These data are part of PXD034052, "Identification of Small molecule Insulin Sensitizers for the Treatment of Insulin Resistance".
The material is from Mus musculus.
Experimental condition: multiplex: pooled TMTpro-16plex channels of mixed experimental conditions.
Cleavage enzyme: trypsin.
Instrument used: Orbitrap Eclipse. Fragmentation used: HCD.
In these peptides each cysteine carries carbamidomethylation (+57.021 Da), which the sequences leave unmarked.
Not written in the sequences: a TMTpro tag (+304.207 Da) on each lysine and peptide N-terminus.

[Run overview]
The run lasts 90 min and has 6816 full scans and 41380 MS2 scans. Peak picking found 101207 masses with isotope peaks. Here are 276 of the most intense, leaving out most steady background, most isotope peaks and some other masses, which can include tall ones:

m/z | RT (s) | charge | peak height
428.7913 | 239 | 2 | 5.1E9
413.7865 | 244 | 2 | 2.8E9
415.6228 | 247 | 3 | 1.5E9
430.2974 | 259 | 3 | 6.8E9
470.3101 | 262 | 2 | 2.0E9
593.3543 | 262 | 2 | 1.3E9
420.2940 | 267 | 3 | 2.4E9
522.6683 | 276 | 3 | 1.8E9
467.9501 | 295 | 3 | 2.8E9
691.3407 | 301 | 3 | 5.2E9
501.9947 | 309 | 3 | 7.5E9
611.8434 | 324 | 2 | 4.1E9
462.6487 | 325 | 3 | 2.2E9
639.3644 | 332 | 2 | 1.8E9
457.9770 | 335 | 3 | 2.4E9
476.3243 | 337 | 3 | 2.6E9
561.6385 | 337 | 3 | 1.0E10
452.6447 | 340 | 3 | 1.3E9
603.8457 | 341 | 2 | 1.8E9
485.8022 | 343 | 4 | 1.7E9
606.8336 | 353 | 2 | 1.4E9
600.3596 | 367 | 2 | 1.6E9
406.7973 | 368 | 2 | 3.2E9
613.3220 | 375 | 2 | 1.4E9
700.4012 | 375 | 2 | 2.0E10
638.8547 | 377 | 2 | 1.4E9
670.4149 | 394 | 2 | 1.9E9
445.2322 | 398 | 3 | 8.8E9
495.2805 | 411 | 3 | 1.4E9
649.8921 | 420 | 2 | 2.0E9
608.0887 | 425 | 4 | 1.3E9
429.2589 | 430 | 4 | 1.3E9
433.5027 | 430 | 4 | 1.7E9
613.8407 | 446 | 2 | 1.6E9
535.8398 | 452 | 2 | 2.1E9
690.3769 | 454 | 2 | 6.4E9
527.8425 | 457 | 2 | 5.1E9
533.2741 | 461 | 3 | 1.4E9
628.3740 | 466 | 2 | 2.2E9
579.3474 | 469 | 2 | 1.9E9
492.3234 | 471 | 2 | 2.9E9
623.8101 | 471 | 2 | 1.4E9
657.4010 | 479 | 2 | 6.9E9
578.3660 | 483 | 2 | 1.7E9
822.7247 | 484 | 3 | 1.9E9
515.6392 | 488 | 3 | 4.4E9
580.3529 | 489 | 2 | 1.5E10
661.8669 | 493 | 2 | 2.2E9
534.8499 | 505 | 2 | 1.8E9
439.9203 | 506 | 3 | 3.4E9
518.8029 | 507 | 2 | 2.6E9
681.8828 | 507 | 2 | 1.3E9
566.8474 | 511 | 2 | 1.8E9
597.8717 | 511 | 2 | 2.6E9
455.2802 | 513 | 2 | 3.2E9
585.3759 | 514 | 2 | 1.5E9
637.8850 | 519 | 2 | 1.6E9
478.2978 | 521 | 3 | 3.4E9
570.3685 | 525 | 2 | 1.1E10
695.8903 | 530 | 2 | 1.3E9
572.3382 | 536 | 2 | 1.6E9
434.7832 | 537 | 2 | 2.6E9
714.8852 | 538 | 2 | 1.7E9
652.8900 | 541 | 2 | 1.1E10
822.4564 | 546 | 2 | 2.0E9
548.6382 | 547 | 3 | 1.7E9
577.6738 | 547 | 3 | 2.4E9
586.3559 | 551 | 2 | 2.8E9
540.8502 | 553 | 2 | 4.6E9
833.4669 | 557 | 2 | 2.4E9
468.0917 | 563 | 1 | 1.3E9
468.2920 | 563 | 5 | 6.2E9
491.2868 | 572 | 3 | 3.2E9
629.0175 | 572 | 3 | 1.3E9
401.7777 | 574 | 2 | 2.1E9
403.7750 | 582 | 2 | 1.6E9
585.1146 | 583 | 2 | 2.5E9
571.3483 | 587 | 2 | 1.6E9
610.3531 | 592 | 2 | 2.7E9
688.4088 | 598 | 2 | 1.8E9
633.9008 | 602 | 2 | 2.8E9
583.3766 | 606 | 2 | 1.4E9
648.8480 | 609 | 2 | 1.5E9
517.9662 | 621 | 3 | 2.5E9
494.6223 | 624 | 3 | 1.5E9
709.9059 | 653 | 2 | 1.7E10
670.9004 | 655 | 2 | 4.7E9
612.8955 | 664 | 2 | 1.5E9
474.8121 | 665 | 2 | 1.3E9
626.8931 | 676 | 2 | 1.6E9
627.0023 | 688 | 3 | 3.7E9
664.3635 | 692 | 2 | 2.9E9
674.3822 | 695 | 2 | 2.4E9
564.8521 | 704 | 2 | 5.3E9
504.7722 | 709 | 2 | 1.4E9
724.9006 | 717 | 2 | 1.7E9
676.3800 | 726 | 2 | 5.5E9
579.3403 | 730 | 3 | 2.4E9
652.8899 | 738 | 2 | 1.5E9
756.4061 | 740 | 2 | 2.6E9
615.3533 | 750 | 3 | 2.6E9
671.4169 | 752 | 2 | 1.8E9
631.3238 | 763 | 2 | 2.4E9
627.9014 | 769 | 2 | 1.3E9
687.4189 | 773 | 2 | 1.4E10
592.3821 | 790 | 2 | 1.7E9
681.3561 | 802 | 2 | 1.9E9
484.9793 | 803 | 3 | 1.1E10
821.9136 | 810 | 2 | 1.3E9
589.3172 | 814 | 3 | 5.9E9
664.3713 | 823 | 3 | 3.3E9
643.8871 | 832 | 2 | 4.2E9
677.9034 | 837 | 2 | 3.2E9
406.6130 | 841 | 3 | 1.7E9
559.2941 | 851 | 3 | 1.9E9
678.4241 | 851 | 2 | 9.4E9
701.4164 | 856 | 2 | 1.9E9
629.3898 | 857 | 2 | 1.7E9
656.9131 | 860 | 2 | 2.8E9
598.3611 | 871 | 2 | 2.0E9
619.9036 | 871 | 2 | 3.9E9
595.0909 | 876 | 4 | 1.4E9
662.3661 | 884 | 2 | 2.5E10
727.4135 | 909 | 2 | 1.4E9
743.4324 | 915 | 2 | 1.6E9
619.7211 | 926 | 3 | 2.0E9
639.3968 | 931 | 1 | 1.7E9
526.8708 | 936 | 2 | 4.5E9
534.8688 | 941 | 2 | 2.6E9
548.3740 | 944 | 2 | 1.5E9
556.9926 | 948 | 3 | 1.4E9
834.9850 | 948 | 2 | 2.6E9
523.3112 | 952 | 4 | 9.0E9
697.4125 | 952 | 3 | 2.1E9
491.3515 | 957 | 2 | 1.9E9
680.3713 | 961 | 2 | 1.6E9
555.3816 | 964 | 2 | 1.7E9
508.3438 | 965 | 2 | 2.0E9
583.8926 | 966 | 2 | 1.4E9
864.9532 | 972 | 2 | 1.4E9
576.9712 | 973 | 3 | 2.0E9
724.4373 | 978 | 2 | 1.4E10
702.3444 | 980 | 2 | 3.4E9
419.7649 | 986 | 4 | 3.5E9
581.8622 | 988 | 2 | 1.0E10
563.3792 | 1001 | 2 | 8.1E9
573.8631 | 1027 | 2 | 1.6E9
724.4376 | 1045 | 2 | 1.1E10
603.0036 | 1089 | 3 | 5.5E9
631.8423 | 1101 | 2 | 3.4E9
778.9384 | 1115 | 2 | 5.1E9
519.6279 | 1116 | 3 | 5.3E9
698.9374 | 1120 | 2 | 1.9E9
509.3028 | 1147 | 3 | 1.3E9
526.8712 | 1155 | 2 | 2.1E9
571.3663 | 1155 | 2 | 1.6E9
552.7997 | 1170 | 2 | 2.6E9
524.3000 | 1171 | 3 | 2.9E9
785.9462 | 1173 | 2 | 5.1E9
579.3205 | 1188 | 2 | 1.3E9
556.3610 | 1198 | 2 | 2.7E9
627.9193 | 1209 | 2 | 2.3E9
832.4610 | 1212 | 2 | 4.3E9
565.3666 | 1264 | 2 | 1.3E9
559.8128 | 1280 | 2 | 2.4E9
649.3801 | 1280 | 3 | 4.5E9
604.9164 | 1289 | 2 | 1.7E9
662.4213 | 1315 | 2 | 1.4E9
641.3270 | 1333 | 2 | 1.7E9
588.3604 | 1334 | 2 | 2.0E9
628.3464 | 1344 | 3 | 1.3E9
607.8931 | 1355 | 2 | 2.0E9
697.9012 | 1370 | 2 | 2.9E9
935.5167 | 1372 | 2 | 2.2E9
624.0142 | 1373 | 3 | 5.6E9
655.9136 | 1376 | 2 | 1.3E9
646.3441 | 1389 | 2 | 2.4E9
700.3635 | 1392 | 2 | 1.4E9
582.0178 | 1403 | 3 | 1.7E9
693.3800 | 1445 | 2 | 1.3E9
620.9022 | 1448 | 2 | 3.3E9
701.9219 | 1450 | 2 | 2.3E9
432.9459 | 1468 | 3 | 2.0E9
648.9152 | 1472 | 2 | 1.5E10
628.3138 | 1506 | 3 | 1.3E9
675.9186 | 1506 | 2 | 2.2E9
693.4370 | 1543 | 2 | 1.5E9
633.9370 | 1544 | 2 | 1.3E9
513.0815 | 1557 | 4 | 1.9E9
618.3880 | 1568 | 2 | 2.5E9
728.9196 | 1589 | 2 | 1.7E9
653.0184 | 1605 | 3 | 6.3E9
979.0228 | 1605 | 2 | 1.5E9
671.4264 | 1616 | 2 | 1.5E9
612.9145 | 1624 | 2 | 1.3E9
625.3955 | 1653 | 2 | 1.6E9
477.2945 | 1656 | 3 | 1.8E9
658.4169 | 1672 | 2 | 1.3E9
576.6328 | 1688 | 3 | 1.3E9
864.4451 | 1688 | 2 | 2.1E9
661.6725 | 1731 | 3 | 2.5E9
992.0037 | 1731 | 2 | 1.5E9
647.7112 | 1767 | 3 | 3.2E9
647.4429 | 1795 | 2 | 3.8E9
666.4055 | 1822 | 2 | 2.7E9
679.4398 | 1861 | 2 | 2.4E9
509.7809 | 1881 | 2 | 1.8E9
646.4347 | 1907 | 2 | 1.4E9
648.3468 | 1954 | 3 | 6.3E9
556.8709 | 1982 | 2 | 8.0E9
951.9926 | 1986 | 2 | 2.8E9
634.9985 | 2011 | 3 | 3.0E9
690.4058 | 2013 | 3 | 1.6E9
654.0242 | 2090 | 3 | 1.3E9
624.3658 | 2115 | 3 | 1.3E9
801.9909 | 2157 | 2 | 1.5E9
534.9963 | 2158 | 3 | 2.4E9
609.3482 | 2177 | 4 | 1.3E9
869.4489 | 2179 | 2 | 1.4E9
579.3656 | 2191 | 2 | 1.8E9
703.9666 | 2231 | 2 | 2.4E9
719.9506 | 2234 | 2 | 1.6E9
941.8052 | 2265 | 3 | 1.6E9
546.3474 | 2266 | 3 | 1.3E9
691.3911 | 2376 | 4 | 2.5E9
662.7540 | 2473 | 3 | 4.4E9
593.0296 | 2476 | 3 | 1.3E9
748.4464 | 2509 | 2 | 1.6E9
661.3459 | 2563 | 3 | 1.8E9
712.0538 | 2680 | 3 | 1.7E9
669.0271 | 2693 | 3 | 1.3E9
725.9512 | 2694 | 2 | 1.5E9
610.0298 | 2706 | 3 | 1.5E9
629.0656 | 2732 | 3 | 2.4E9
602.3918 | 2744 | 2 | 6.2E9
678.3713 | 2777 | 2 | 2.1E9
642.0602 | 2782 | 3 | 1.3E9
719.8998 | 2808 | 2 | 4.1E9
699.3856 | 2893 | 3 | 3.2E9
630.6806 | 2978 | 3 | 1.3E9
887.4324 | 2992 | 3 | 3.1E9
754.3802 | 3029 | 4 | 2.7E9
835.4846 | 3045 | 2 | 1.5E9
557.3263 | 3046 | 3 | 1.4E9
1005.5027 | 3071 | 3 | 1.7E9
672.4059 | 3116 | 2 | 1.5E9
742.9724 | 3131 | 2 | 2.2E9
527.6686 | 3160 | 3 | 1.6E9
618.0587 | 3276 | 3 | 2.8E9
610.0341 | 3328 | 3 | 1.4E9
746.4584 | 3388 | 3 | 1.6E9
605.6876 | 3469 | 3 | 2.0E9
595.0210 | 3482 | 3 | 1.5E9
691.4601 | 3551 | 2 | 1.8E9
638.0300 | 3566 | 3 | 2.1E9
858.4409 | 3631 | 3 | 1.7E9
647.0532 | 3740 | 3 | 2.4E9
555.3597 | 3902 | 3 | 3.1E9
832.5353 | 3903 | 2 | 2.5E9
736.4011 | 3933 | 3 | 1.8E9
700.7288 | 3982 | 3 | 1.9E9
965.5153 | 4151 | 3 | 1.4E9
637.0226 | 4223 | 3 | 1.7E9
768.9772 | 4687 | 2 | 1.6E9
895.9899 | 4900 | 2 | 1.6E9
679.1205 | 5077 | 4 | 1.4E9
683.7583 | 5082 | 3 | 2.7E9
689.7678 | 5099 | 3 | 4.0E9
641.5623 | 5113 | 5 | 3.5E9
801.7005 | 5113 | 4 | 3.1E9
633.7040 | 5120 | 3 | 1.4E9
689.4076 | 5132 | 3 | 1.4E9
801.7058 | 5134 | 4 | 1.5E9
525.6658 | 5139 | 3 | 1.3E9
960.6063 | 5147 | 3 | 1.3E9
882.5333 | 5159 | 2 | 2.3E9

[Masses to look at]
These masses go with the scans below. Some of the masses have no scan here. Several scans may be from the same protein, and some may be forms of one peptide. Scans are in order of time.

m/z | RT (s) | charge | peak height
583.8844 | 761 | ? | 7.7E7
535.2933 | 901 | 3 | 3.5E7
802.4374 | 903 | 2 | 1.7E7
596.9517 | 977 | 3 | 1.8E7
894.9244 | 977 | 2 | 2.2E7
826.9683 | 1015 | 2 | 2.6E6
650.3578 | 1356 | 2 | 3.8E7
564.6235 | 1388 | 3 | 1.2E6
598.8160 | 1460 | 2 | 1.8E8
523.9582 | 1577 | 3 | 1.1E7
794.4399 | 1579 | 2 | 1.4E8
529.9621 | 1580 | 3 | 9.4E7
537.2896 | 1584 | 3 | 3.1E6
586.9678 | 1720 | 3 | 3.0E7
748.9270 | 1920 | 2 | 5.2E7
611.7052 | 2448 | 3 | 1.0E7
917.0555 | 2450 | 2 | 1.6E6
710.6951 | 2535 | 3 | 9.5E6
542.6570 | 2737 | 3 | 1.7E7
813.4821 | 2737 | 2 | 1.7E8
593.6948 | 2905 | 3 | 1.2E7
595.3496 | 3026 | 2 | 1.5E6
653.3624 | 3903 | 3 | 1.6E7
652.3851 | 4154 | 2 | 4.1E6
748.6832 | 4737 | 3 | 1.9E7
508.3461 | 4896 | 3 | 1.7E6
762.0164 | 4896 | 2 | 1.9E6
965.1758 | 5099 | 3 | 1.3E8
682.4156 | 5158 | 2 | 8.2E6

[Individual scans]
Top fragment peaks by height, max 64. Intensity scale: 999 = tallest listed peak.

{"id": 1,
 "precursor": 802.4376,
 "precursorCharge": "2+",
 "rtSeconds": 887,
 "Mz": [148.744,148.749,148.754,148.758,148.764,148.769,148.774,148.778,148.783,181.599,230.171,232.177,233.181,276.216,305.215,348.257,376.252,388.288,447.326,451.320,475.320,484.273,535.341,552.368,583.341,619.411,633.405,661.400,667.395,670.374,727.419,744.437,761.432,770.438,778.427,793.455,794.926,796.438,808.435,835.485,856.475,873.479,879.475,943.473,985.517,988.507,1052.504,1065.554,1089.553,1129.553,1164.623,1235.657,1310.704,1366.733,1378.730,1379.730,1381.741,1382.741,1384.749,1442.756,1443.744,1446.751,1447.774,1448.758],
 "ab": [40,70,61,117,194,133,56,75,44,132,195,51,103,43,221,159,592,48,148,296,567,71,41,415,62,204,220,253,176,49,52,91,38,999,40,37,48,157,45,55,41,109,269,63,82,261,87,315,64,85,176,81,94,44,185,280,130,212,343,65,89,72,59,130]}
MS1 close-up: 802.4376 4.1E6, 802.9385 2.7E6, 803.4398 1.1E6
Fragment assignments: y1 +K = 451.320 | y2 +T = 552.368 | y3 +D = 667.395 | y4 +E = 796.438 | y5 +M(ox) = 943.473 | y6 +W = 1129.553 | b1 +A = 376.252 | b2 +V = 475.320 | b3 +W = 661.400 | b4 +M(ox) = 808.435 | b6 +ED = 1052.504 | y2-NH3 = 535.341 | y4-H2O = 778.427 | y5-CH4SO = 879.475 | y6-CH4SO = 1065.554 | y7-CH4SO = 1164.623 | b4-CH4SO = 744.437 | b5-CH4SO = 873.479 | b6-CH4SO = 988.507 | b7-CH4SO = 1089.553 | a1 = 348.257 | a2 = 447.326 | a3 = 633.405 | p-CH4SO(2+) = 770.438 | tag ion = 305.215
Top hit: AVWM(ox)EDTK (0.99)

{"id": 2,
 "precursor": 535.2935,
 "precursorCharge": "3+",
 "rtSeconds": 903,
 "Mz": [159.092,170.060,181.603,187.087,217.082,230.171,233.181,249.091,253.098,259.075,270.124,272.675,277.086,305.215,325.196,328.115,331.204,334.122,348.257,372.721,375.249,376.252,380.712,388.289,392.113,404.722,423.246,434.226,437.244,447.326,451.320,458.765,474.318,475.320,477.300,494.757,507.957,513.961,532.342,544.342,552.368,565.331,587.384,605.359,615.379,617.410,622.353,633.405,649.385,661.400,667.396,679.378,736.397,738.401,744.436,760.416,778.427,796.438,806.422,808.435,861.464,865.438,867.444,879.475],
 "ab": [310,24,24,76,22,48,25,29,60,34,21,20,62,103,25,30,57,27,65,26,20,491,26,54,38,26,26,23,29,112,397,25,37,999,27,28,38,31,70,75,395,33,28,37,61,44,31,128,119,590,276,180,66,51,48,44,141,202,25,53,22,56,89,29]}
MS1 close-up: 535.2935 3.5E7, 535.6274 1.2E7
Same neutral mass as scan 1, at another charge and at about the same time. Recurring here: that scan's b1, b2, b3, b4, y1, y2, y3 and y4.
Fragment assignments: y1 +K = 451.320 | y2 +T = 552.368 | y3 +D = 667.396 | y4 +E = 796.438 | b1 +A = 376.252 | b2 +V = 475.320 | b3 +W = 661.400 | b4 +M(ox) = 808.435 | y3-H2O = 649.385 | y3-H2O(2+) = 325.196 | y4-H2O = 778.427 | y5-CH4SO = 879.475 | b4-CH4SO = 744.436 | a1 = 348.257 | a2 = 447.326 | a3 = 633.405 | p-CH4SO(3+) = 513.961 | internal-DT = 217.082 | internal-M(ox)E-CO = 249.091 | internal-M(ox)E-H2O = 259.075 | internal-M(ox)E = 277.086 | internal-WM(ox) = 334.122 | internal-M(ox)ED = 392.113 | immonium W = 159.092 | tag ion = 305.215
Top hit: AVWM(ox)EDTK (0.99)

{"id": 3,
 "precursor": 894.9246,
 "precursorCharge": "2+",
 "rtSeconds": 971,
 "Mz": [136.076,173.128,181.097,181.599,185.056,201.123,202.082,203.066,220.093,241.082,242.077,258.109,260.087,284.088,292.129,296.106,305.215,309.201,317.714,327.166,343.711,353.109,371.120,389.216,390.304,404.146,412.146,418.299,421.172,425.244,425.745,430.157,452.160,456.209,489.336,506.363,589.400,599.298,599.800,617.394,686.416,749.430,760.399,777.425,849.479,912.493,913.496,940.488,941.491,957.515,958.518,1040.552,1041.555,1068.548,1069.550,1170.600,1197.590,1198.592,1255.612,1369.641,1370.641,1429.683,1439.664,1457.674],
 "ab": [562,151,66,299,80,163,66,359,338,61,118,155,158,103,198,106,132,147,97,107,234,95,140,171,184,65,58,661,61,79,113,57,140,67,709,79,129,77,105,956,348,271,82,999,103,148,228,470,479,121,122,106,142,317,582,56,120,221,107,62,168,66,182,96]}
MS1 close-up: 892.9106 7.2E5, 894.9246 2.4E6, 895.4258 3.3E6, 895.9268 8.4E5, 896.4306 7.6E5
Fragment assignments: y2 +SN = 220.093 | b1 +L = 418.299 | b2 +A = 489.336 | b3 +Q = 617.394 | b4 +C = 777.425 | b5 +Y = 940.488 | b6 +Q = 1068.548 | b7 +E = 1197.590 | b9 +GD = 1369.641 | y2-H2O = 202.082 | y2-NH3 = 203.066 | b4-NH3 = 760.399 | a1 = 390.304 | a3 = 589.400 | a4 = 749.430 | a5 = 912.493 | a6 = 1040.552 | internal-SL-CO = 173.128 | internal-SL = 201.123 | internal-GDS-H2O = 242.077 | internal-QE = 258.109 | internal-GDS = 260.087 | internal-YQ = 292.129 | internal-YQE = 421.172 | internal-QEGD = 430.157 | internal-QCY = 452.160 | immonium Y = 136.076 | tag ion = 305.215 | b5 isotope = 941.491
Top hit: LAQCYQEGDSLSN (0.99)

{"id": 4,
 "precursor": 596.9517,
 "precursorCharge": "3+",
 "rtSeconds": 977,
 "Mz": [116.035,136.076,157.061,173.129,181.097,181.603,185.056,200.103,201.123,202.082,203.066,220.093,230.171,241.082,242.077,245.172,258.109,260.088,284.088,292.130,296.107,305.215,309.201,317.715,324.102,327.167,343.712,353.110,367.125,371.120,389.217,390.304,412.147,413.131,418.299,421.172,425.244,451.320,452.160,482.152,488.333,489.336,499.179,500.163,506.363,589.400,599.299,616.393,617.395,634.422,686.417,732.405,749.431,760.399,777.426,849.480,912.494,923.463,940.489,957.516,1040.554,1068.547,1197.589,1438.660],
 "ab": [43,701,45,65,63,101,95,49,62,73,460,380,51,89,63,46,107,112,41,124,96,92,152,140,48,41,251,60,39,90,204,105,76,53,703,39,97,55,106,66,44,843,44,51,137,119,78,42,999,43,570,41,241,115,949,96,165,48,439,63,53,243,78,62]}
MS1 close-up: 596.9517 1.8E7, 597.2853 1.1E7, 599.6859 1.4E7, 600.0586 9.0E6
Same neutral mass as scan 3, in a different charge state and at about the same time. Recurring here: that scan's b1, b2, b3, b4, b5, b6, b7 and y2.
Fragment assignments: y2 +SN = 220.093 | b1 +L = 418.299 | b2 +A = 489.336 | b3 +Q = 617.395 | b4 +C = 777.426 | b5 +Y = 940.489 | b6 +Q = 1068.547 | b7 +E = 1197.589 | y1-NH3 = 116.035 | y2-H2O = 202.082 | y2-NH3 = 203.066 | b4-NH3 = 760.399 | b5-NH3 = 923.463 | b10-H2O = 1438.660 | a1 = 390.304 | a3 = 589.400 | a4 = 749.431 | a5 = 912.494 | a6 = 1040.554 | internal-SL-CO = 173.129 | internal-AQ = 200.103 | internal-SL = 201.123 | internal-GDS-H2O = 242.077 | internal-QE = 258.109 | internal-GDS = 260.088 | internal-YQ = 292.130 | internal-CY-CO = 296.107 | internal-CY = 324.102 | internal-YQE = 421.172 | internal-QCY = 452.160 | immonium Y = 136.076 | tag ion = 305.215
Top hit: LAQCYQEGDSLSN (0.99)

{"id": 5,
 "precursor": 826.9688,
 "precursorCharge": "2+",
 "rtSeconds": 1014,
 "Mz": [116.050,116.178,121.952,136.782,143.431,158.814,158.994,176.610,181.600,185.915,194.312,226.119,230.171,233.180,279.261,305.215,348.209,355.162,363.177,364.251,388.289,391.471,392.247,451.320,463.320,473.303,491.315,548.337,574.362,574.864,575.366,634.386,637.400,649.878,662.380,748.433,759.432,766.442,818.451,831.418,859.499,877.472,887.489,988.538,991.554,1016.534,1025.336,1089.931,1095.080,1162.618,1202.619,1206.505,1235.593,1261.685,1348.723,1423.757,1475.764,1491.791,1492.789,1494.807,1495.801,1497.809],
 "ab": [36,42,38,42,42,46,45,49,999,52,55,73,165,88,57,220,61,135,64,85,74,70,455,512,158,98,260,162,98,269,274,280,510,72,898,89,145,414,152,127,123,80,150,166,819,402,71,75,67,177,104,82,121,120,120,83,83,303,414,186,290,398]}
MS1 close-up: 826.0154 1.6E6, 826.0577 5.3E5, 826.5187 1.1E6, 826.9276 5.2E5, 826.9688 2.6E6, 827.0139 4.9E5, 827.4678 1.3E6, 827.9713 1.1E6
Fragment assignments: y1 +K = 451.320 | y2 +W = 637.400 | y3 +E = 766.442 | y5 +PQ = 991.554 | y7 +GN = 1162.618 | y8 +V = 1261.685 | b1 +S = 392.247 | b2 +V = 491.315 | b3 +G = 548.337 | b4 +N = 662.380 | b5 +P = 759.432 | b6 +Q = 887.489 | b7 +E = 1016.534 | b8 +W = 1202.619 | y3-H2O = 748.433 | y4-NH3 = 877.472 | b2-H2O = 473.303 | a1 = 364.251 | a2 = 463.320 | a4 = 634.386 | a6 = 859.499 | a7 = 988.538 | p-NH3(2+) = 818.451 | internal-PQ = 226.119 | internal-PQE = 355.162 | tag ion = 305.215
Top hit: SVGNPQEWK (0.99)

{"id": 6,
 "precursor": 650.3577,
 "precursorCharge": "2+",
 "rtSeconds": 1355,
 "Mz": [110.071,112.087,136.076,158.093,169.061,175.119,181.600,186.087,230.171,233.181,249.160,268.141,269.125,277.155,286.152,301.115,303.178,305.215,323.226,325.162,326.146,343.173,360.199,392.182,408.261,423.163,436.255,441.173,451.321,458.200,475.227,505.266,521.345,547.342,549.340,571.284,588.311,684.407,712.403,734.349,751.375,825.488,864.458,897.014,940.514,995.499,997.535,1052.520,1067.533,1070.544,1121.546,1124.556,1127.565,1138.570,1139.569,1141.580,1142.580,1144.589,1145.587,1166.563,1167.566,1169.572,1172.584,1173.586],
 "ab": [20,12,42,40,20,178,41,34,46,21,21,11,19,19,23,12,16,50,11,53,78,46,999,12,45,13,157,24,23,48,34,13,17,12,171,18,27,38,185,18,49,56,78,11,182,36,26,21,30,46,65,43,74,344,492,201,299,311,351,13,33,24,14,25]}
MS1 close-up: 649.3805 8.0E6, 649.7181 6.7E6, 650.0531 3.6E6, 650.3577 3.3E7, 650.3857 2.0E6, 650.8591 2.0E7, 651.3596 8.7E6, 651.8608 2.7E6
Fragment assignments: y1 +R = 175.119 | y2 +Q = 303.178 | y3 +G = 360.199 | y4 +D = 475.227 | y5 +L = 588.311 | y6 +Y = 751.375 | y7 +L = 864.458 | b1 +M = 436.255 | b2 +L = 549.340 | b3 +Y = 712.403 | b4 +L = 825.488 | b5 +D = 940.514 | b6 +G = 997.535 | y1-NH3 = 158.093 | y2-NH3 = 286.152 | y3-NH3 = 343.173 | y4-NH3 = 458.200 | y5-NH3 = 571.284 | y6-NH3 = 734.349 | a1 = 408.261 | a2 = 521.345 | a3 = 684.407 | internal-GQ = 186.087 | internal-LY-CO = 249.160 | internal-LY = 277.155 | internal-DGQ = 301.115 | internal-YLD = 392.182 | internal-LYLD = 505.266 | immonium R-NH3 = 112.087 | immonium Y = 136.076 | tag ion = 305.215
Top hit: MLYLDGQR (0.99)

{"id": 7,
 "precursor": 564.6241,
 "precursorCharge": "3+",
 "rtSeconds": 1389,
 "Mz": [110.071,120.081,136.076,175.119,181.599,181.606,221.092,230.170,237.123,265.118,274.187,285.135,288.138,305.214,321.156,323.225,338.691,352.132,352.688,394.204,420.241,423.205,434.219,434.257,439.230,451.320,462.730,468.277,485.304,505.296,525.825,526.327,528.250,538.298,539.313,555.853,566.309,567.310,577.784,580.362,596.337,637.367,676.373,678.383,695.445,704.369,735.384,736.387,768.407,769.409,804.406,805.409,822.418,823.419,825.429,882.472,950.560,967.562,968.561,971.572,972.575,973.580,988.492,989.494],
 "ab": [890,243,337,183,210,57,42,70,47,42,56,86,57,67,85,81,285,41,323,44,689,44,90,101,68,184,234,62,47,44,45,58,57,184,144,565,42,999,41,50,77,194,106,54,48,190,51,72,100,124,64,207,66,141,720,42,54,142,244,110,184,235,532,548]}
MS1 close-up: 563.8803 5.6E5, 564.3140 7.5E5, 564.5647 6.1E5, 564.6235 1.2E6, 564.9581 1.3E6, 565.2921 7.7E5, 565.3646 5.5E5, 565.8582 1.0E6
Fragment assignments: y1 +R = 175.119 | y3 +TY = 439.230 | y4 +V = 538.298 | y5 +V = 637.367 | y6 +M = 768.407 | y7 +G = 825.429 | y8 +Y = 988.492 | b1 +D = 420.241 | b2 +F = 567.310 | b3 +H = 704.369 | b3(2+) = 352.688 | b4(2+) +Y = 434.219 | b5(2+) +G = 462.730 | b6(2+) +M = 528.250 | b7(2+) +V = 577.784 | y2-NH3 = 321.156 | a2 = 539.313 | a3 = 676.373 | internal-YG = 221.092 | internal-TY-CO = 237.123 | internal-TY = 265.118 | internal-FH = 285.135 | internal-GMV = 288.138 | internal-YGM = 352.132 | immonium H = 110.071 | immonium F = 120.081 | immonium Y = 136.076 | tag ion = 305.214 | y8 isotope = 989.494
Top hit: DFHYGMVVTYR (0.99)

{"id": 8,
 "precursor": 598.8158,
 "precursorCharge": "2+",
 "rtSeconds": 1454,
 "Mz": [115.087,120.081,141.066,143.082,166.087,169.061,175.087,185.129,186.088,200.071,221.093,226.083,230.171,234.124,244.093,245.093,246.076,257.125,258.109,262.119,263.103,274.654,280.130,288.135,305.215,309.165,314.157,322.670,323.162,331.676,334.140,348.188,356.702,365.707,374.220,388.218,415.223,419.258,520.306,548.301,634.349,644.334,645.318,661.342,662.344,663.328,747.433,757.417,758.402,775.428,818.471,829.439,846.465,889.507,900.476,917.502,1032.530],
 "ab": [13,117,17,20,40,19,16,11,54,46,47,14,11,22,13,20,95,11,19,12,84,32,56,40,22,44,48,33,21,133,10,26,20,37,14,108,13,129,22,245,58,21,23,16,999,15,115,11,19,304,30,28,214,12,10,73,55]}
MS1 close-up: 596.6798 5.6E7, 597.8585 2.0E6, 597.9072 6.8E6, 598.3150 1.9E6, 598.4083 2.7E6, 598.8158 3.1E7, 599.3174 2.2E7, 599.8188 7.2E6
Fragment assignments: y1 +F = 166.087 | y2 +N = 280.130 | b1 +N = 419.258 | b2 +E = 548.301 | b3 +N = 662.344 | b4 +L = 775.428 | b5 +A = 846.465 | b6 +A = 917.502 | y2-H2O = 262.119 | y2-NH3 = 263.103 | y3-NH3 = 334.140 | b3-H2O = 644.334 | b3-NH3 = 645.318 | b4-H2O = 757.417 | b4-NH3 = 758.402 | b5-NH3 = 829.439 | b6-NH3 = 900.476 | a2 = 520.306 | a3 = 634.349 | a4 = 747.433 | a5 = 818.471 | a6 = 889.507 | internal-AA-CO = 115.087 | internal-AA = 143.082 | internal-LA = 185.129 | internal-AN = 186.088 | internal-EN-H2O = 226.083 | internal-EN = 244.093 | internal-AAN = 257.125 | immonium F = 120.081 | tag ion = 305.215
Top hit: NENLAANF (0.99)

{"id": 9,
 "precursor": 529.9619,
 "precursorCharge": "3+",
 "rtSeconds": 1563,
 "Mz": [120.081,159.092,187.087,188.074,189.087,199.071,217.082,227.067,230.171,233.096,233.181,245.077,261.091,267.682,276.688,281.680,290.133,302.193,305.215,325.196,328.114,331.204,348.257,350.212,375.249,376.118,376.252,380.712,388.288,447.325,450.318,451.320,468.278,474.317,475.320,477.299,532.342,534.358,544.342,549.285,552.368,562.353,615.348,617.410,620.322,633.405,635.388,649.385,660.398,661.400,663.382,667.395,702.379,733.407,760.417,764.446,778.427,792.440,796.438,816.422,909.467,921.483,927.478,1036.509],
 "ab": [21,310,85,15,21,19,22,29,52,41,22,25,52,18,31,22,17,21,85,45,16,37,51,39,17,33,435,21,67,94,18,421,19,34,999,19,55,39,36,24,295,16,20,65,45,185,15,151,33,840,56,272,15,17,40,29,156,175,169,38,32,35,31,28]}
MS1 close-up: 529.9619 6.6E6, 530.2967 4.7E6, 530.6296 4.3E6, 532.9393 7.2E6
Against scan 2, this peptide measures about 15.99 Da lighter. The peaks in common include scan 2's b1, b2, b3, y1, y2, y3 and y4. Moved by the same mass: scan 2's b4 to 792.440.
Fragment assignments: y1 +K = 451.320 | y2 +T = 552.368 | y2(2+) = 276.688 | y3 +D = 667.395 | y4 +E = 796.438 | y5 +M = 927.478 | b1 +A = 376.252 | b2 +V = 475.320 | b3 +W = 661.400 | b4 +M = 792.440 | b5 +E = 921.483 | b6 +D = 1036.509 | y2-H2O = 534.358 | y2-H2O(2+) = 267.682 | y3-H2O = 649.385 | y3-H2O(2+) = 325.196 | y4-H2O = 778.427 | y5-H2O = 909.467 | a1 = 348.257 | a2 = 447.325 | a3 = 633.405 | a4 = 764.446 | internal-DT-CO = 189.087 | internal-DT-H2O = 199.071 | internal-DT = 217.082 | internal-ED-H2O = 227.067 | internal-ME-CO = 233.096 | internal-ED = 245.077 | internal-ME = 261.091 | internal-MED = 376.118 | immonium W = 159.092 | tag ion = 305.215
Top hit: AVWMEDTK (0.99)

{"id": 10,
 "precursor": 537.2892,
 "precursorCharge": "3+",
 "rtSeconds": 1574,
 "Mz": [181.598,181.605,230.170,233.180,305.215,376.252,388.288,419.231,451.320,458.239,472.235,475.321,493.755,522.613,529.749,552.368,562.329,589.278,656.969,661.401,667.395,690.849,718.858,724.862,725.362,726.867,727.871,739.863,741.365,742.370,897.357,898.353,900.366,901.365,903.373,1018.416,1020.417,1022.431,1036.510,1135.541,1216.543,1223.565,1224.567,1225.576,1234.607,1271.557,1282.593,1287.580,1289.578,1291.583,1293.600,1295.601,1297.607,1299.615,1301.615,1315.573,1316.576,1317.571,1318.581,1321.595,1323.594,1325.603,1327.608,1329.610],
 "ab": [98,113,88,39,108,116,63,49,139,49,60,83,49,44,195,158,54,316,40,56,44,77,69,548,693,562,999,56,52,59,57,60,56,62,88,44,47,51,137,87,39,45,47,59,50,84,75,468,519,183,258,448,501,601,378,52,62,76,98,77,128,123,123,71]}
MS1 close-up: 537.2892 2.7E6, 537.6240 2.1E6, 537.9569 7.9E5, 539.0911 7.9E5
Fragment assignments: y1 +K = 451.320 | y2 +T = 552.368 | y3 +D = 667.395 | y6 +WME(na) = 1135.541 | y7 +V = 1234.607 | b1 +A = 376.252 | b2 +V = 475.321 | b3 +W = 661.401 | tag ion = 305.215
Top hit: AVWMEDTK plus a sodium ion in place of a proton (+21.982 Da), site not determined (0.40)

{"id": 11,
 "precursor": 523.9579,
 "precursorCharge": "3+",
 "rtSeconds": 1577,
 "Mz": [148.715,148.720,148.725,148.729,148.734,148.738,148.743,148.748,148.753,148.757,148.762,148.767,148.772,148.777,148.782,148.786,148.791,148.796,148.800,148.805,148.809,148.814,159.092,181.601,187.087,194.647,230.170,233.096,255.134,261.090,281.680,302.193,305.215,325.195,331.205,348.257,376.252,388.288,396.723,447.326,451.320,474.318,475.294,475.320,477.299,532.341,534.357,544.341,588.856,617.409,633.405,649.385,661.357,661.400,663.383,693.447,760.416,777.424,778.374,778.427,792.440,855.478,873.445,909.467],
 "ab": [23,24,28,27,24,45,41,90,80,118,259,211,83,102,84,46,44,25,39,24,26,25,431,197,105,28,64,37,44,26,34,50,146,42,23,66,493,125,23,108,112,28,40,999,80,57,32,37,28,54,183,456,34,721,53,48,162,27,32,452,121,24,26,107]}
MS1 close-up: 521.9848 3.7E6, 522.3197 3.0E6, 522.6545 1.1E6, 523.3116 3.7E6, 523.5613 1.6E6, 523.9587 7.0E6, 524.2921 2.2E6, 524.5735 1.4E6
Compared with scan 9, the neutral mass is about 18.01 Da lighter. Recurring here: that scan's b1, b2, b3, b4 and y1. Moved by the same mass: that scan's y2 to 534.357, y3 to 649.385, y4 to 778.427, y5 to 909.467.
Fragment assignments: y1 +K = 451.320 | y2 +T(-h2o) = 534.357 | y3 +D = 649.385 | y3(2+) = 325.195 | y4 +E = 778.427 | y5 +M = 909.467 | b1 +A = 376.252 | b2 +V = 475.320 | b3 +W = 661.400 | b4 +M = 792.440 | y4-H2O = 760.416 | a1 = 348.257 | a2 = 447.326 | a3 = 633.405 | internal-ME-CO = 233.096 | internal-ME = 261.090 | immonium W = 159.092 | tag ion = 305.215
Top hit: AVWMEDT(-h2o)K (0.60); alternatively AVWMED(-h2o)TK (0.30)

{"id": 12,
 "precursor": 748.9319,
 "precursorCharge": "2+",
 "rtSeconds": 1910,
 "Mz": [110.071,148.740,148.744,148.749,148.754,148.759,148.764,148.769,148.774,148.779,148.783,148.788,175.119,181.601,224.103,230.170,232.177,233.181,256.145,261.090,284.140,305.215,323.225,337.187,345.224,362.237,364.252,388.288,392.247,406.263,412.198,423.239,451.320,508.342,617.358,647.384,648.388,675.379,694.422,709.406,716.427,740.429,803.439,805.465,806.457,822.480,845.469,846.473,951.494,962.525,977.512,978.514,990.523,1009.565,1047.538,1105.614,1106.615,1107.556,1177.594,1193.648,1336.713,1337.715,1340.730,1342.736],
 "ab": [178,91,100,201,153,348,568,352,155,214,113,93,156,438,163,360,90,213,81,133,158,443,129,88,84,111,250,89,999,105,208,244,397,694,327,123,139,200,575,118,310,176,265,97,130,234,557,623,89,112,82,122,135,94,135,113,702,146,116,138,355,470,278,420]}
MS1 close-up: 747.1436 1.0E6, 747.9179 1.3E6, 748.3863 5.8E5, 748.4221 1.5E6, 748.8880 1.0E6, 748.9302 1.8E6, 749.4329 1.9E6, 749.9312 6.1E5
Fragment assignments: y1 +K = 451.320 | y2 +G = 508.342 | y3 +W = 694.422 | y4 +Q = 822.480 | y6 +PW = 1105.614 | b1 +S = 392.247 | b3 +PW = 675.379 | b4 +Q = 803.439 | a1 = 364.252 | a3 = 647.384 | internal-PWQ = 412.198 | tag ion = 305.215
Top hit: SPWQWGK (0.95)

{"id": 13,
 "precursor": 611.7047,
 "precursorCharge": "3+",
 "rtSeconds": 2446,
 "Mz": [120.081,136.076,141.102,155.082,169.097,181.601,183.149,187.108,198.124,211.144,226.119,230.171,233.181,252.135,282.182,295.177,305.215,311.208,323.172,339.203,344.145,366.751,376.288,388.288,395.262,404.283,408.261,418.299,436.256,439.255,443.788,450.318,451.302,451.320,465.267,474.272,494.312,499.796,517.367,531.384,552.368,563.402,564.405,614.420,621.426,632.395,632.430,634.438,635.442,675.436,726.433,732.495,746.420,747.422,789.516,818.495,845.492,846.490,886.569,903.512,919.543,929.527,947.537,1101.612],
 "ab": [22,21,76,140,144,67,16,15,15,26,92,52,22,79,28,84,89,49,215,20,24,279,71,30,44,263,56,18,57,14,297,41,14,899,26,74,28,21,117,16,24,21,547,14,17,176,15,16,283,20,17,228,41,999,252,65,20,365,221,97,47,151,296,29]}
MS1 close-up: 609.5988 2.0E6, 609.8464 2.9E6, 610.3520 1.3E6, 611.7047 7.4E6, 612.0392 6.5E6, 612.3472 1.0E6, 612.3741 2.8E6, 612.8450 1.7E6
Fragment assignments: y1 +K = 451.320 | y2 +I = 564.405 | y3 +A = 635.442 | y4 +P = 732.495 | y4(2+) = 366.751 | y5 +G = 789.516 | y5(2+) = 395.262 | y6 +P = 886.569 | y6(2+) = 443.788 | y7(2+) +T = 494.312 | b1 +V = 404.283 | b2 +L = 517.367 | b3 +D = 632.395 | b4 +D = 747.422 | b5 +V = 846.490 | b6 +T = 947.537 | b8 +PG = 1101.612 | b6-H2O = 929.527 | a1 = 376.288 | a5 = 818.495 | a6 = 919.543 | internal-PA-CO = 141.102 | internal-PG = 155.082 | internal-PA = 169.097 | internal-GPA = 226.119 | internal-PGP = 252.135 | internal-PAI = 282.182 | internal-PGPA = 323.172 | internal-GPAI = 339.203 | internal-LDD = 344.145 | internal-PGPAI = 436.256 | tag ion = 305.215
Top hit: VLDDVTPGPAIK (0.99)

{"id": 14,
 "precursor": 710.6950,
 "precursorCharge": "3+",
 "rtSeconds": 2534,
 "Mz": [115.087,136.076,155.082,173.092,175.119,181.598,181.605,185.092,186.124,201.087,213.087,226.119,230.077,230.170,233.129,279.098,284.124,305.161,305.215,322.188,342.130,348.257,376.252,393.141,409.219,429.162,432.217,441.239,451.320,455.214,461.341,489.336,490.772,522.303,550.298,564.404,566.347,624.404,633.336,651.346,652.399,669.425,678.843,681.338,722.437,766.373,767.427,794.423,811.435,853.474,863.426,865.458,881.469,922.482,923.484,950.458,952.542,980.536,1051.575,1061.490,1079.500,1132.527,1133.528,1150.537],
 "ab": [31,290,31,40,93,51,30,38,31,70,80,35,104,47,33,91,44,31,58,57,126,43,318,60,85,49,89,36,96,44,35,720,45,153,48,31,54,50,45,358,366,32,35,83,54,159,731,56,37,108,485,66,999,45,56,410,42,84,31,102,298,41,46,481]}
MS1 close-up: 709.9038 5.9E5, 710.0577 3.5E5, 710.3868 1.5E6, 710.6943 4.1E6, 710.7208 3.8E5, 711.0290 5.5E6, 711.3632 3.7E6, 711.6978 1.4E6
Fragment assignments: y1 +R = 175.119 | y2 +F = 322.188 | y3 +S = 409.219 | y4 +L = 522.303 | y5 +E = 651.346 | y6 +D = 766.373 | y7 +P = 863.426 | y7(2+) = 432.217 | y8 +S = 950.458 | y9 +E = 1079.500 | y10 +A = 1150.537 | b1 +A = 376.252 | b2 +L = 489.336 | b3 +Y = 652.399 | b4 +D = 767.427 | b5 +N = 881.469 | b6 +V = 980.536 | b7 +A = 1051.575 | y2-NH3 = 305.161 | y5-H2O = 633.336 | y9-H2O = 1061.490 | y10-H2O = 1132.527 | a1 = 348.257 | a2 = 461.341 | a3 = 624.404 | a5 = 853.474 | a6 = 952.542 | internal-AE-CO = 173.092 | internal-SP = 185.092 | internal-AE = 201.087 | internal-PD = 213.087 | internal-DN = 230.077 | internal-YD = 279.098 | internal-PDE = 342.130 | internal-YDN = 393.141 | internal-ESPD = 429.162 | internal-PDEL = 455.214 | immonium Y = 136.076 | tag ion = 305.215 | y10-H2O isotope = 1133.528
Top hit: ALYDNVAESPDELSFR (0.99)

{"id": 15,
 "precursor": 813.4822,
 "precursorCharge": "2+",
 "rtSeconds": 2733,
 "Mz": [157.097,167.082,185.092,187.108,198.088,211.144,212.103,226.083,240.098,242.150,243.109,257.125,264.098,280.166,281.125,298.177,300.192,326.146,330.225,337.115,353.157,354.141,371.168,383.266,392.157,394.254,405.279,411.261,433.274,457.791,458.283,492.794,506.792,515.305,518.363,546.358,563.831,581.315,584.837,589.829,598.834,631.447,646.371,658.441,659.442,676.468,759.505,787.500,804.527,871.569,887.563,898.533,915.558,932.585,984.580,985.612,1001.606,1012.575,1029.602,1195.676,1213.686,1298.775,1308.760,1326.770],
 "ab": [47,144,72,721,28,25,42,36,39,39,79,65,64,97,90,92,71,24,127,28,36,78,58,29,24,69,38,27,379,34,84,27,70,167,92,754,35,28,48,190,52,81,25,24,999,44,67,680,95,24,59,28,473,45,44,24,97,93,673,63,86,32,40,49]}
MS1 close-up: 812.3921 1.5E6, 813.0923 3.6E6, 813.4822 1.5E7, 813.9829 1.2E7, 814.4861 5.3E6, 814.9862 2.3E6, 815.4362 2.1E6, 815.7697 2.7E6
Fragment assignments: y2 +PA = 187.108 | y3 +L = 300.192 | b1 +Q = 433.274 | b2 +I = 546.358 | b3 +I = 659.442 | b4 +Q = 787.500 | b5 +Q = 915.558 | b6 +N = 1029.602 | b8 +PS = 1213.686 | b9 +L = 1326.770 | b5-NH3 = 898.533 | b6-NH3 = 1012.575 | b8-H2O = 1195.676 | b9-H2O = 1308.760 | a1 = 405.279 | a2 = 518.363 | a3 = 631.447 | a4 = 759.505 | a5 = 887.563 | a6 = 1001.606 | a9 = 1298.775 | internal-PS-CO = 157.097 | internal-PS-H2O = 167.082 | internal-PS = 185.092 | internal-LP = 211.144 | internal-NP = 212.103 | internal-IQ = 242.150 | internal-QN = 243.109 | internal-QQ = 257.125 | internal-PSL-H2O = 280.166 | internal-PSL = 298.177 | internal-QQN = 371.168 | internal-PSLL = 411.261
Top hit: QIIQQNPSLLPA (0.99)

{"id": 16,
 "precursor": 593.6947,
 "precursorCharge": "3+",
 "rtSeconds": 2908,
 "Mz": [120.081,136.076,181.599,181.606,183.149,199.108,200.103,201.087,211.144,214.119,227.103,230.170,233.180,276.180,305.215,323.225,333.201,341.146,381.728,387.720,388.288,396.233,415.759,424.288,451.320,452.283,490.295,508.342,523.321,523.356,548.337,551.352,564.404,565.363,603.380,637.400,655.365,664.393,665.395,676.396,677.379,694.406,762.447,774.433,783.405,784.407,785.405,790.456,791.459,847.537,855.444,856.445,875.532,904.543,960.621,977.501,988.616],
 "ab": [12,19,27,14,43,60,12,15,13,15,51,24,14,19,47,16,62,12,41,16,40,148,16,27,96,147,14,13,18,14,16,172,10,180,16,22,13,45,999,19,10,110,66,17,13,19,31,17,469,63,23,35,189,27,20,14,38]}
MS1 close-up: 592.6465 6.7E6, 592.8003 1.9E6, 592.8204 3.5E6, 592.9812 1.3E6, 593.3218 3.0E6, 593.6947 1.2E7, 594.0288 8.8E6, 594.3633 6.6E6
Fragment assignments: y1 +K = 451.320 | y2 +N = 565.363 | y3 +E = 694.406 | y4 +P = 791.459 | y4(2+) = 396.233 | y5 +I = 904.543 | y9(2+) = 664.393 | b1 +F = 452.283 | b2 +V = 551.352 | b3 +N = 665.395 | b4 +P = 762.447 | b5 +L = 875.532 | b6 +I = 988.616 | y2-NH3 = 548.337 | y3-H2O = 676.396 | y3-NH3 = 677.379 | y4-NH3 = 774.433 | y4-NH3(2+) = 387.720 | a1 = 424.288 | a2 = 523.356 | a3 = 637.400 | a5 = 847.537 | a6 = 960.621 | internal-PL-CO = 183.149 | internal-PE-CO = 199.108 | internal-PL = 211.144 | internal-VN = 214.119 | internal-PE = 227.103 | internal-PEN = 341.146 | immonium F = 120.081 | tag ion = 305.215
Top hit: FVNPLIPENK (0.99)

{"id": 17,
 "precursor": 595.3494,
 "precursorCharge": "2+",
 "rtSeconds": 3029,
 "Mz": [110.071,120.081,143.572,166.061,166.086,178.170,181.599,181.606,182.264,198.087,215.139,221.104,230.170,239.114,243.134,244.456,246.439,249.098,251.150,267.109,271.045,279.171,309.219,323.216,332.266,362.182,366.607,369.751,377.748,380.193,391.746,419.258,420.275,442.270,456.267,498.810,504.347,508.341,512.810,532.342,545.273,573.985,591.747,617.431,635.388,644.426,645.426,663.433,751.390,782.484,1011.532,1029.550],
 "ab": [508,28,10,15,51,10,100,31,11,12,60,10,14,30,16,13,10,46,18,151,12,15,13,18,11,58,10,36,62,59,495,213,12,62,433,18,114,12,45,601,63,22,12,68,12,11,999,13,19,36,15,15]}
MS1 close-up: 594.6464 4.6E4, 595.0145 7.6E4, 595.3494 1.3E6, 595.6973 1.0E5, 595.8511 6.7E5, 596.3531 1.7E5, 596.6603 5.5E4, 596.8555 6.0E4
Fragment assignments: y1 +F = 166.086 | y2 +L = 279.171 | y4 +HE = 545.273 | b1 +N = 419.258 | b2 +I = 532.342 | b3 +I = 645.426 | b4 +H = 782.484 | b4(2+) = 391.746 | b5(2+) +E = 456.267 | b6(2+) +L = 512.810 | a2 = 504.347 | a3 = 617.431 | internal-EL-CO = 215.139 | internal-HE-CO = 239.114 | internal-EL = 243.134 | internal-HE-H2O = 249.098 | internal-IH = 251.150 | internal-HE = 267.109 | internal-IHE-H2O = 362.182 | internal-IHE = 380.193 | immonium H = 110.071 | immonium F = 120.081
Top hit: NIIHELF (0.95)

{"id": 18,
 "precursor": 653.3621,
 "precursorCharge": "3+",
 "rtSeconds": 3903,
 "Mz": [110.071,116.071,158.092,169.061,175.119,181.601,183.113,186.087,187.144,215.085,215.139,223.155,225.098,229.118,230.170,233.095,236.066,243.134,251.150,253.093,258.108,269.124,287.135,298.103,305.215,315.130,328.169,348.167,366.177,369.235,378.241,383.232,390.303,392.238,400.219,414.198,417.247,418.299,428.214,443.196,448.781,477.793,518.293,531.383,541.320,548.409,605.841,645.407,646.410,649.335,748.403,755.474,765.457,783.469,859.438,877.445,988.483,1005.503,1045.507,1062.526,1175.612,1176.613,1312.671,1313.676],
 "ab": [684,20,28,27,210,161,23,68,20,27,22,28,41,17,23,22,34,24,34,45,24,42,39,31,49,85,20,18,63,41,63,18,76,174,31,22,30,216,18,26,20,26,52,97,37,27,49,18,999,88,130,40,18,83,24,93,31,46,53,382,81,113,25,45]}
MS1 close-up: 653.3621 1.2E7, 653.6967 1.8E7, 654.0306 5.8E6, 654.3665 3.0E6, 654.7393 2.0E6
Fragment assignments: y1 +R = 175.119 | y3 +LE = 417.247 | y4 +T = 518.293 | y5 +M = 649.335 | y6 +V = 748.403 | y7 +E = 877.445 | y8 +Q = 1005.503 | y9 +G = 1062.526 | y10 +L = 1175.612 | y11 +H = 1312.671 | b1 +I = 418.299 | b2 +L = 531.383 | b3 +D = 646.410 | b4 +H = 783.469 | b4(2+) = 392.238 | b5(2+) +L = 448.781 | b7(2+) +GQ = 541.320 | b8(2+) +E = 605.841 | y1-NH3 = 158.092 | y2-NH3 = 287.135 | y3-NH3 = 400.219 | y7-H2O = 859.438 | y8-NH3 = 988.483 | y9-NH3 = 1045.507 | b4-H2O = 765.457 | b4-H2O(2+) = 383.232 | a1 = 390.303 | a4 = 755.474 | internal-GQ = 186.087 | internal-TL-CO = 187.144 | internal-MT-H2O = 215.085 | internal-TL = 215.139 | internal-HL-CO = 223.155 | internal-DH-CO = 225.098 | internal-LD = 229.118 | internal-MT = 233.095 | internal-LE = 243.134 | internal-HL = 251.150 | internal-DH = 253.093 | internal-QE = 258.108 | internal-GQE = 315.130 | internal-LDH = 366.177 | internal-GQEV = 414.198 | internal-LGQE = 428.214 | immonium H = 110.071 | tag ion = 305.215 | y10 isotope = 1176.613
Top hit: ILDHLGQEVMTLER (0.99)

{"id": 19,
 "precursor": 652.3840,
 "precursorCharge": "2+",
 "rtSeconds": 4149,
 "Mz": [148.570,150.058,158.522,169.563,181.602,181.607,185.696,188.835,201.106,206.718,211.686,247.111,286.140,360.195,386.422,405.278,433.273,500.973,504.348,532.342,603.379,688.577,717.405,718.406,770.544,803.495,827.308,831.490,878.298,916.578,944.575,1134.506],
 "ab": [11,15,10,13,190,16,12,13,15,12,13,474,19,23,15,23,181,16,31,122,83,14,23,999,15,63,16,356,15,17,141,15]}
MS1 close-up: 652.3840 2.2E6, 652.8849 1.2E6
Fragment assignments: y1 +M = 150.058 | y2 +P = 247.111 | y3 +L = 360.195 | b1 +Q = 433.273 | b2 +V = 532.342 | b3 +A = 603.379 | b4 +D = 718.406 | b5 +I = 831.490 | b6 +I = 944.575 | a1 = 405.278 | a2 = 504.348 | a5 = 803.495 | a6 = 916.578 | internal-VAD = 286.140
Top hit: QVADIILPM (0.99)

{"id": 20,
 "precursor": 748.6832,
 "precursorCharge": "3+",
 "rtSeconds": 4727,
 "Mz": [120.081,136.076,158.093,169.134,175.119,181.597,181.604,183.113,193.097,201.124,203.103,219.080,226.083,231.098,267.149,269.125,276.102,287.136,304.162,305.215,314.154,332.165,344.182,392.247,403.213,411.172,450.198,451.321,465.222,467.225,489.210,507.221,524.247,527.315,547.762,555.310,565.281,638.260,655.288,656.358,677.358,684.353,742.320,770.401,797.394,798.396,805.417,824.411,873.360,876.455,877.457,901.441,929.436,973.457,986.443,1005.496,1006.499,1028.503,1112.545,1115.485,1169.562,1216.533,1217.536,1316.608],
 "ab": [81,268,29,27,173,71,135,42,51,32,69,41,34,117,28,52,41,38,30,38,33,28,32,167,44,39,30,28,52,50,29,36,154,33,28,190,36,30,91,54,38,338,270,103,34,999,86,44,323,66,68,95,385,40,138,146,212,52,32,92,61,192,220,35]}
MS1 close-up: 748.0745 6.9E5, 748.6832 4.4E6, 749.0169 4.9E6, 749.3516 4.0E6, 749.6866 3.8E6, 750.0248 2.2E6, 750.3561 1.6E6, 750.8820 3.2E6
Fragment assignments: y1 +R = 175.119 | y2 +E = 304.162 | y3 +Y = 467.225 | y4 +G = 524.247 | y5 +M = 655.288 | y6 +S = 742.320 | y7 +M = 873.360 | y8 +I = 986.443 | y9 +E = 1115.485 | y10 +T = 1216.533 | b1 +S = 392.247 | b2 +Y = 555.310 | b3 +E = 684.353 | b4 +N = 798.396 | b5 +M = 929.436 | b6 +V = 1028.503 | y1-NH3 = 158.093 | y2-NH3 = 287.136 | y3-NH3 = 450.198 | y4-NH3 = 507.221 | y5-NH3 = 638.260 | a2 = 527.315 | a3 = 656.358 | a4 = 770.401 | a5 = 901.441 | internal-VT-H2O = 183.113 | internal-VT = 201.124 | internal-TE-CO = 203.103 | internal-MS = 219.080 | internal-TE = 231.098 | internal-SMG = 276.102 | internal-MVT-H2O = 314.154 | internal-MVT = 332.165 | internal-TEI = 344.182 | immonium Y = 136.076 | tag ion = 305.215 | y10 isotope = 1217.536
Top hit: SYENMVTEIMSMGYER (0.99)

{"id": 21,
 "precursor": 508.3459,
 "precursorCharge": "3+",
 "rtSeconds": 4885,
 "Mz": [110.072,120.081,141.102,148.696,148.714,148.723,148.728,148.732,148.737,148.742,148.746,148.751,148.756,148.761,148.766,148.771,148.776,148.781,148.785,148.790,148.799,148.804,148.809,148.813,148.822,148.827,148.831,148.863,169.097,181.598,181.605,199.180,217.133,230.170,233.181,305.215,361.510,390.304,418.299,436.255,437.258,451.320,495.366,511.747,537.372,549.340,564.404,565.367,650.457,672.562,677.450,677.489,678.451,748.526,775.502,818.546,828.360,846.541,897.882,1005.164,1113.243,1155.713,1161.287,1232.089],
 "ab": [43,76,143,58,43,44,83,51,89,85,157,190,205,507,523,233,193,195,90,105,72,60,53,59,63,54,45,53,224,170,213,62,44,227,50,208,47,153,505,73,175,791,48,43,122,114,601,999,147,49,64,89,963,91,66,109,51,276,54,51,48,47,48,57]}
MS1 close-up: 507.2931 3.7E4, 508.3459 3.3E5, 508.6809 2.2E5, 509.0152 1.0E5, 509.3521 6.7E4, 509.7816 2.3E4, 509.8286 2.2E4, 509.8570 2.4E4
Fragment assignments: y1 +K = 451.320 | y2 +L = 564.404 | y3 +I = 677.489 | y4 +A = 748.526 | b1 +L = 418.299 | b2 +F = 565.367 | b3 +L = 678.451 | b4 +P = 775.502 | b5 +A = 846.541 | a1 = 390.304 | a2 = 537.372 | a3 = 650.457 | a5 = 818.546 | internal-PA-CO = 141.102 | internal-PA = 169.097 | immonium F = 120.081 | tag ion = 305.215
Top hit: LFLPAILK (0.99)

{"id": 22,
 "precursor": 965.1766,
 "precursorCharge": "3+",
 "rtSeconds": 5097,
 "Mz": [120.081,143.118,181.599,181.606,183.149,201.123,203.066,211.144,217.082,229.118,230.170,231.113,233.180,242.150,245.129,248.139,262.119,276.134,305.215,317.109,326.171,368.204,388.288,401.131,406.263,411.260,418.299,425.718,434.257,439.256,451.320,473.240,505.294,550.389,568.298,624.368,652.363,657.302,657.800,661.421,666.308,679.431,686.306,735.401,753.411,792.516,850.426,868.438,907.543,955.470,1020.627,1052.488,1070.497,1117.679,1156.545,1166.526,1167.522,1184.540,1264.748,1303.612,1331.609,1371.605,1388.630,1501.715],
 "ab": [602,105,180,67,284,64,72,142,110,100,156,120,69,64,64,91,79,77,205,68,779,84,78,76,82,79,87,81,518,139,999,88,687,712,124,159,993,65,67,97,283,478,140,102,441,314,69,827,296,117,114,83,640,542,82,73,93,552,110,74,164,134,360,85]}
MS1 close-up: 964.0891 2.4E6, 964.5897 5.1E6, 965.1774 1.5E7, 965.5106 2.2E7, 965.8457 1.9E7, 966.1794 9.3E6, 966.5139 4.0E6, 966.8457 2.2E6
Fragment assignments: y1 +K = 451.320 | y2 +V = 550.389 | y3 +E = 679.431 | y4 +L = 792.516 | y5 +D = 907.543 | y6 +L = 1020.627 | y7 +P = 1117.679 | y8 +F = 1264.748 | b1 +E = 434.257 | b2 +A = 505.294 | b3 +F = 652.363 | b4 +T = 753.411 | b5 +D = 868.438 | b6 +S = 955.470 | b7 +D = 1070.497 | b8 +N = 1184.540 | b9 +F = 1331.609 | b10 +G = 1388.630 | b11 +I = 1501.715 | y3-H2O = 661.421 | b4-H2O = 735.401 | b5-H2O = 850.426 | b7-H2O = 1052.488 | b8-H2O = 1166.526 | b8-NH3 = 1167.522 | b10-NH3 = 1371.605 | a1 = 406.263 | a3 = 624.368 | a8 = 1156.545 | a9 = 1303.612 | internal-PL-CO = 183.149 | internal-LD-CO = 201.123 | internal-DS = 203.066 | internal-PL = 211.144 | internal-TD = 217.082 | internal-LD = 229.118 | internal-IQ = 242.150 | internal-FP = 245.129 | internal-QF-CO = 248.139 | internal-NF = 262.119 | internal-QF = 276.134 | internal-SDN = 317.109 | internal-PLD = 326.171 | internal-PLDL = 439.256 | internal-FPLD = 473.240 | internal-PLDLE = 568.298 | immonium F = 120.081 | tag ion = 305.215
Top hit: EAFTDSDNFGIQFPLDLEVK (0.99)

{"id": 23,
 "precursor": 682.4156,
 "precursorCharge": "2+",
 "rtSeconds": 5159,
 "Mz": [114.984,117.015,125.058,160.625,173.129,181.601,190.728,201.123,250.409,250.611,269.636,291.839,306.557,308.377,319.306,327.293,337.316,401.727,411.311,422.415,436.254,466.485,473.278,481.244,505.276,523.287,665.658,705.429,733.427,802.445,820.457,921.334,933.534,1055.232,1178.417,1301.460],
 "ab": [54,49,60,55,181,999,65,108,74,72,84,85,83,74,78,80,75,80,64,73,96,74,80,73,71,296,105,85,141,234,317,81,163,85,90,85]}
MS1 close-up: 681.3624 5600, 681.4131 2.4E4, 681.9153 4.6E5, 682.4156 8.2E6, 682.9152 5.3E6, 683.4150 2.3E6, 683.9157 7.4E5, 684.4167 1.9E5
Fragment assignments: b1 +M = 436.254 | b2 +S = 523.287 | b4 +PL = 733.427 | b5 +S = 820.457 | b6 +I = 933.534 | b2-H2O = 505.276 | b5-H2O = 802.445 | a4 = 705.429
Top hit: MSPLSIVTVL (0.99)

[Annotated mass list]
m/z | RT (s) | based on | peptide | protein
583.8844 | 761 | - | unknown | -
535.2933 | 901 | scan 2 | AVWM(ox)EDTK | Acot9 (or a close relative)
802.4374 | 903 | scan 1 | AVWM(ox)EDTK | Acot9 (or a close relative)
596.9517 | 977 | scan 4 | LAQCYQEGDSLSN | Msto1
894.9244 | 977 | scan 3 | LAQCYQEGDSLSN | Msto1
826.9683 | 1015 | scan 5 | SVGNPQEWK | Gxylt2
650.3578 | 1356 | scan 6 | MLYLDGQR | Acot9 (or a close relative)
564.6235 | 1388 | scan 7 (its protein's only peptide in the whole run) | DFHYGMVVTYR | Cr1l (rests on one peptide)
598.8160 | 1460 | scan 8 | NENLAANF | Rad23b (or a close relative)
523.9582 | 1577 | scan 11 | AVWMEDT(-h2o)K (site uncertain) | Acot9 (or a close relative)
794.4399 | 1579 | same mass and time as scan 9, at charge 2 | AVWMEDTK | Acot9 (or a close relative)
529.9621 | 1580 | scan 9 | AVWMEDTK | Acot9 (or a close relative)
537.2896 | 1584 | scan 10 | AVWMEDTK with a sodium ion in place of a proton (+21.982 Da) (unlocalised) (only a guess) | Acot9 (or a close relative), if the peptide is right
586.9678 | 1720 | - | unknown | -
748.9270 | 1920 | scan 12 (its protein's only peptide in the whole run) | SPWQWGK | Adprh (rests on one peptide)
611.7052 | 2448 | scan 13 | VLDDVTPGPAIK | Htt
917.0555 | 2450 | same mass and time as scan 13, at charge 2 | VLDDVTPGPAIK | Htt
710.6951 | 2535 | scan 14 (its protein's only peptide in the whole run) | ALYDNVAESPDELSFR | Bcar1 (rests on one peptide)
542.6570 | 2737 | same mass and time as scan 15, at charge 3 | QIIQQNPSLLPA | Rad23b
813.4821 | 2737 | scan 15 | QIIQQNPSLLPA | Rad23b
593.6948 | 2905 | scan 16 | FVNPLIPENK | Acot9 (or a close relative)
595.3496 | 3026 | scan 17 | NIIHELF | Acot9 (or a close relative)
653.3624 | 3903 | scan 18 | ILDHLGQEVMTLER | Plscr2
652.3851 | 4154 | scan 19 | QVADIILPM | Htt
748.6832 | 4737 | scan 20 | SYENMVTEIMSMGYER | Rad23b
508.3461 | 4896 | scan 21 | LFLPAILK | Gxylt2
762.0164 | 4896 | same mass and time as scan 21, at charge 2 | LFLPAILK | Gxylt2
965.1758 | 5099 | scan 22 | EAFTDSDNFGIQFPLDLEVK | Plscr2
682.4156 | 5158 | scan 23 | MSPLSIVTVL | Acot9

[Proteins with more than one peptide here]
- Scans 1, 2, 6, 9, 11, 16, 17 and 23: 5 peptides of Acyl-coenzyme A thioesterase 9, mitochondrial (Acot9, Q9R0X4). These scans cover residues 138-147, 215-224, 259-265, 285-292 and 413-420 of its 439 residues. 4 of the peptides could also come from a close relative. Scan 10 may belong here too.
- Scans 5 and 21: 2 peptides of Glucoside xylosyltransferase 2 (Gxylt2, Q810K9). These scans cover residues 179-187 and 198-205 of its 444 residues.
- Scans 8, 15 and 20: 3 peptides of UV excision repair protein RAD23 homolog B (Rad23b, P54728). These scans cover residues 189-204, 290-301 and 400-407 of its 416 residues. 1 of the peptides could also come from a close relative.
- Scans 13 and 19: 2 peptides of Huntingtin (Htt, P42859). These scans cover residues 1135-1146 and 1589-1597 of its 3119 residues.
- Scans 18 and 22: 2 peptides of Phospholipid scramblase 2 (Plscr2, Q9DCW2). These scans cover residues 162-175 and 267-286 of its 307 residues.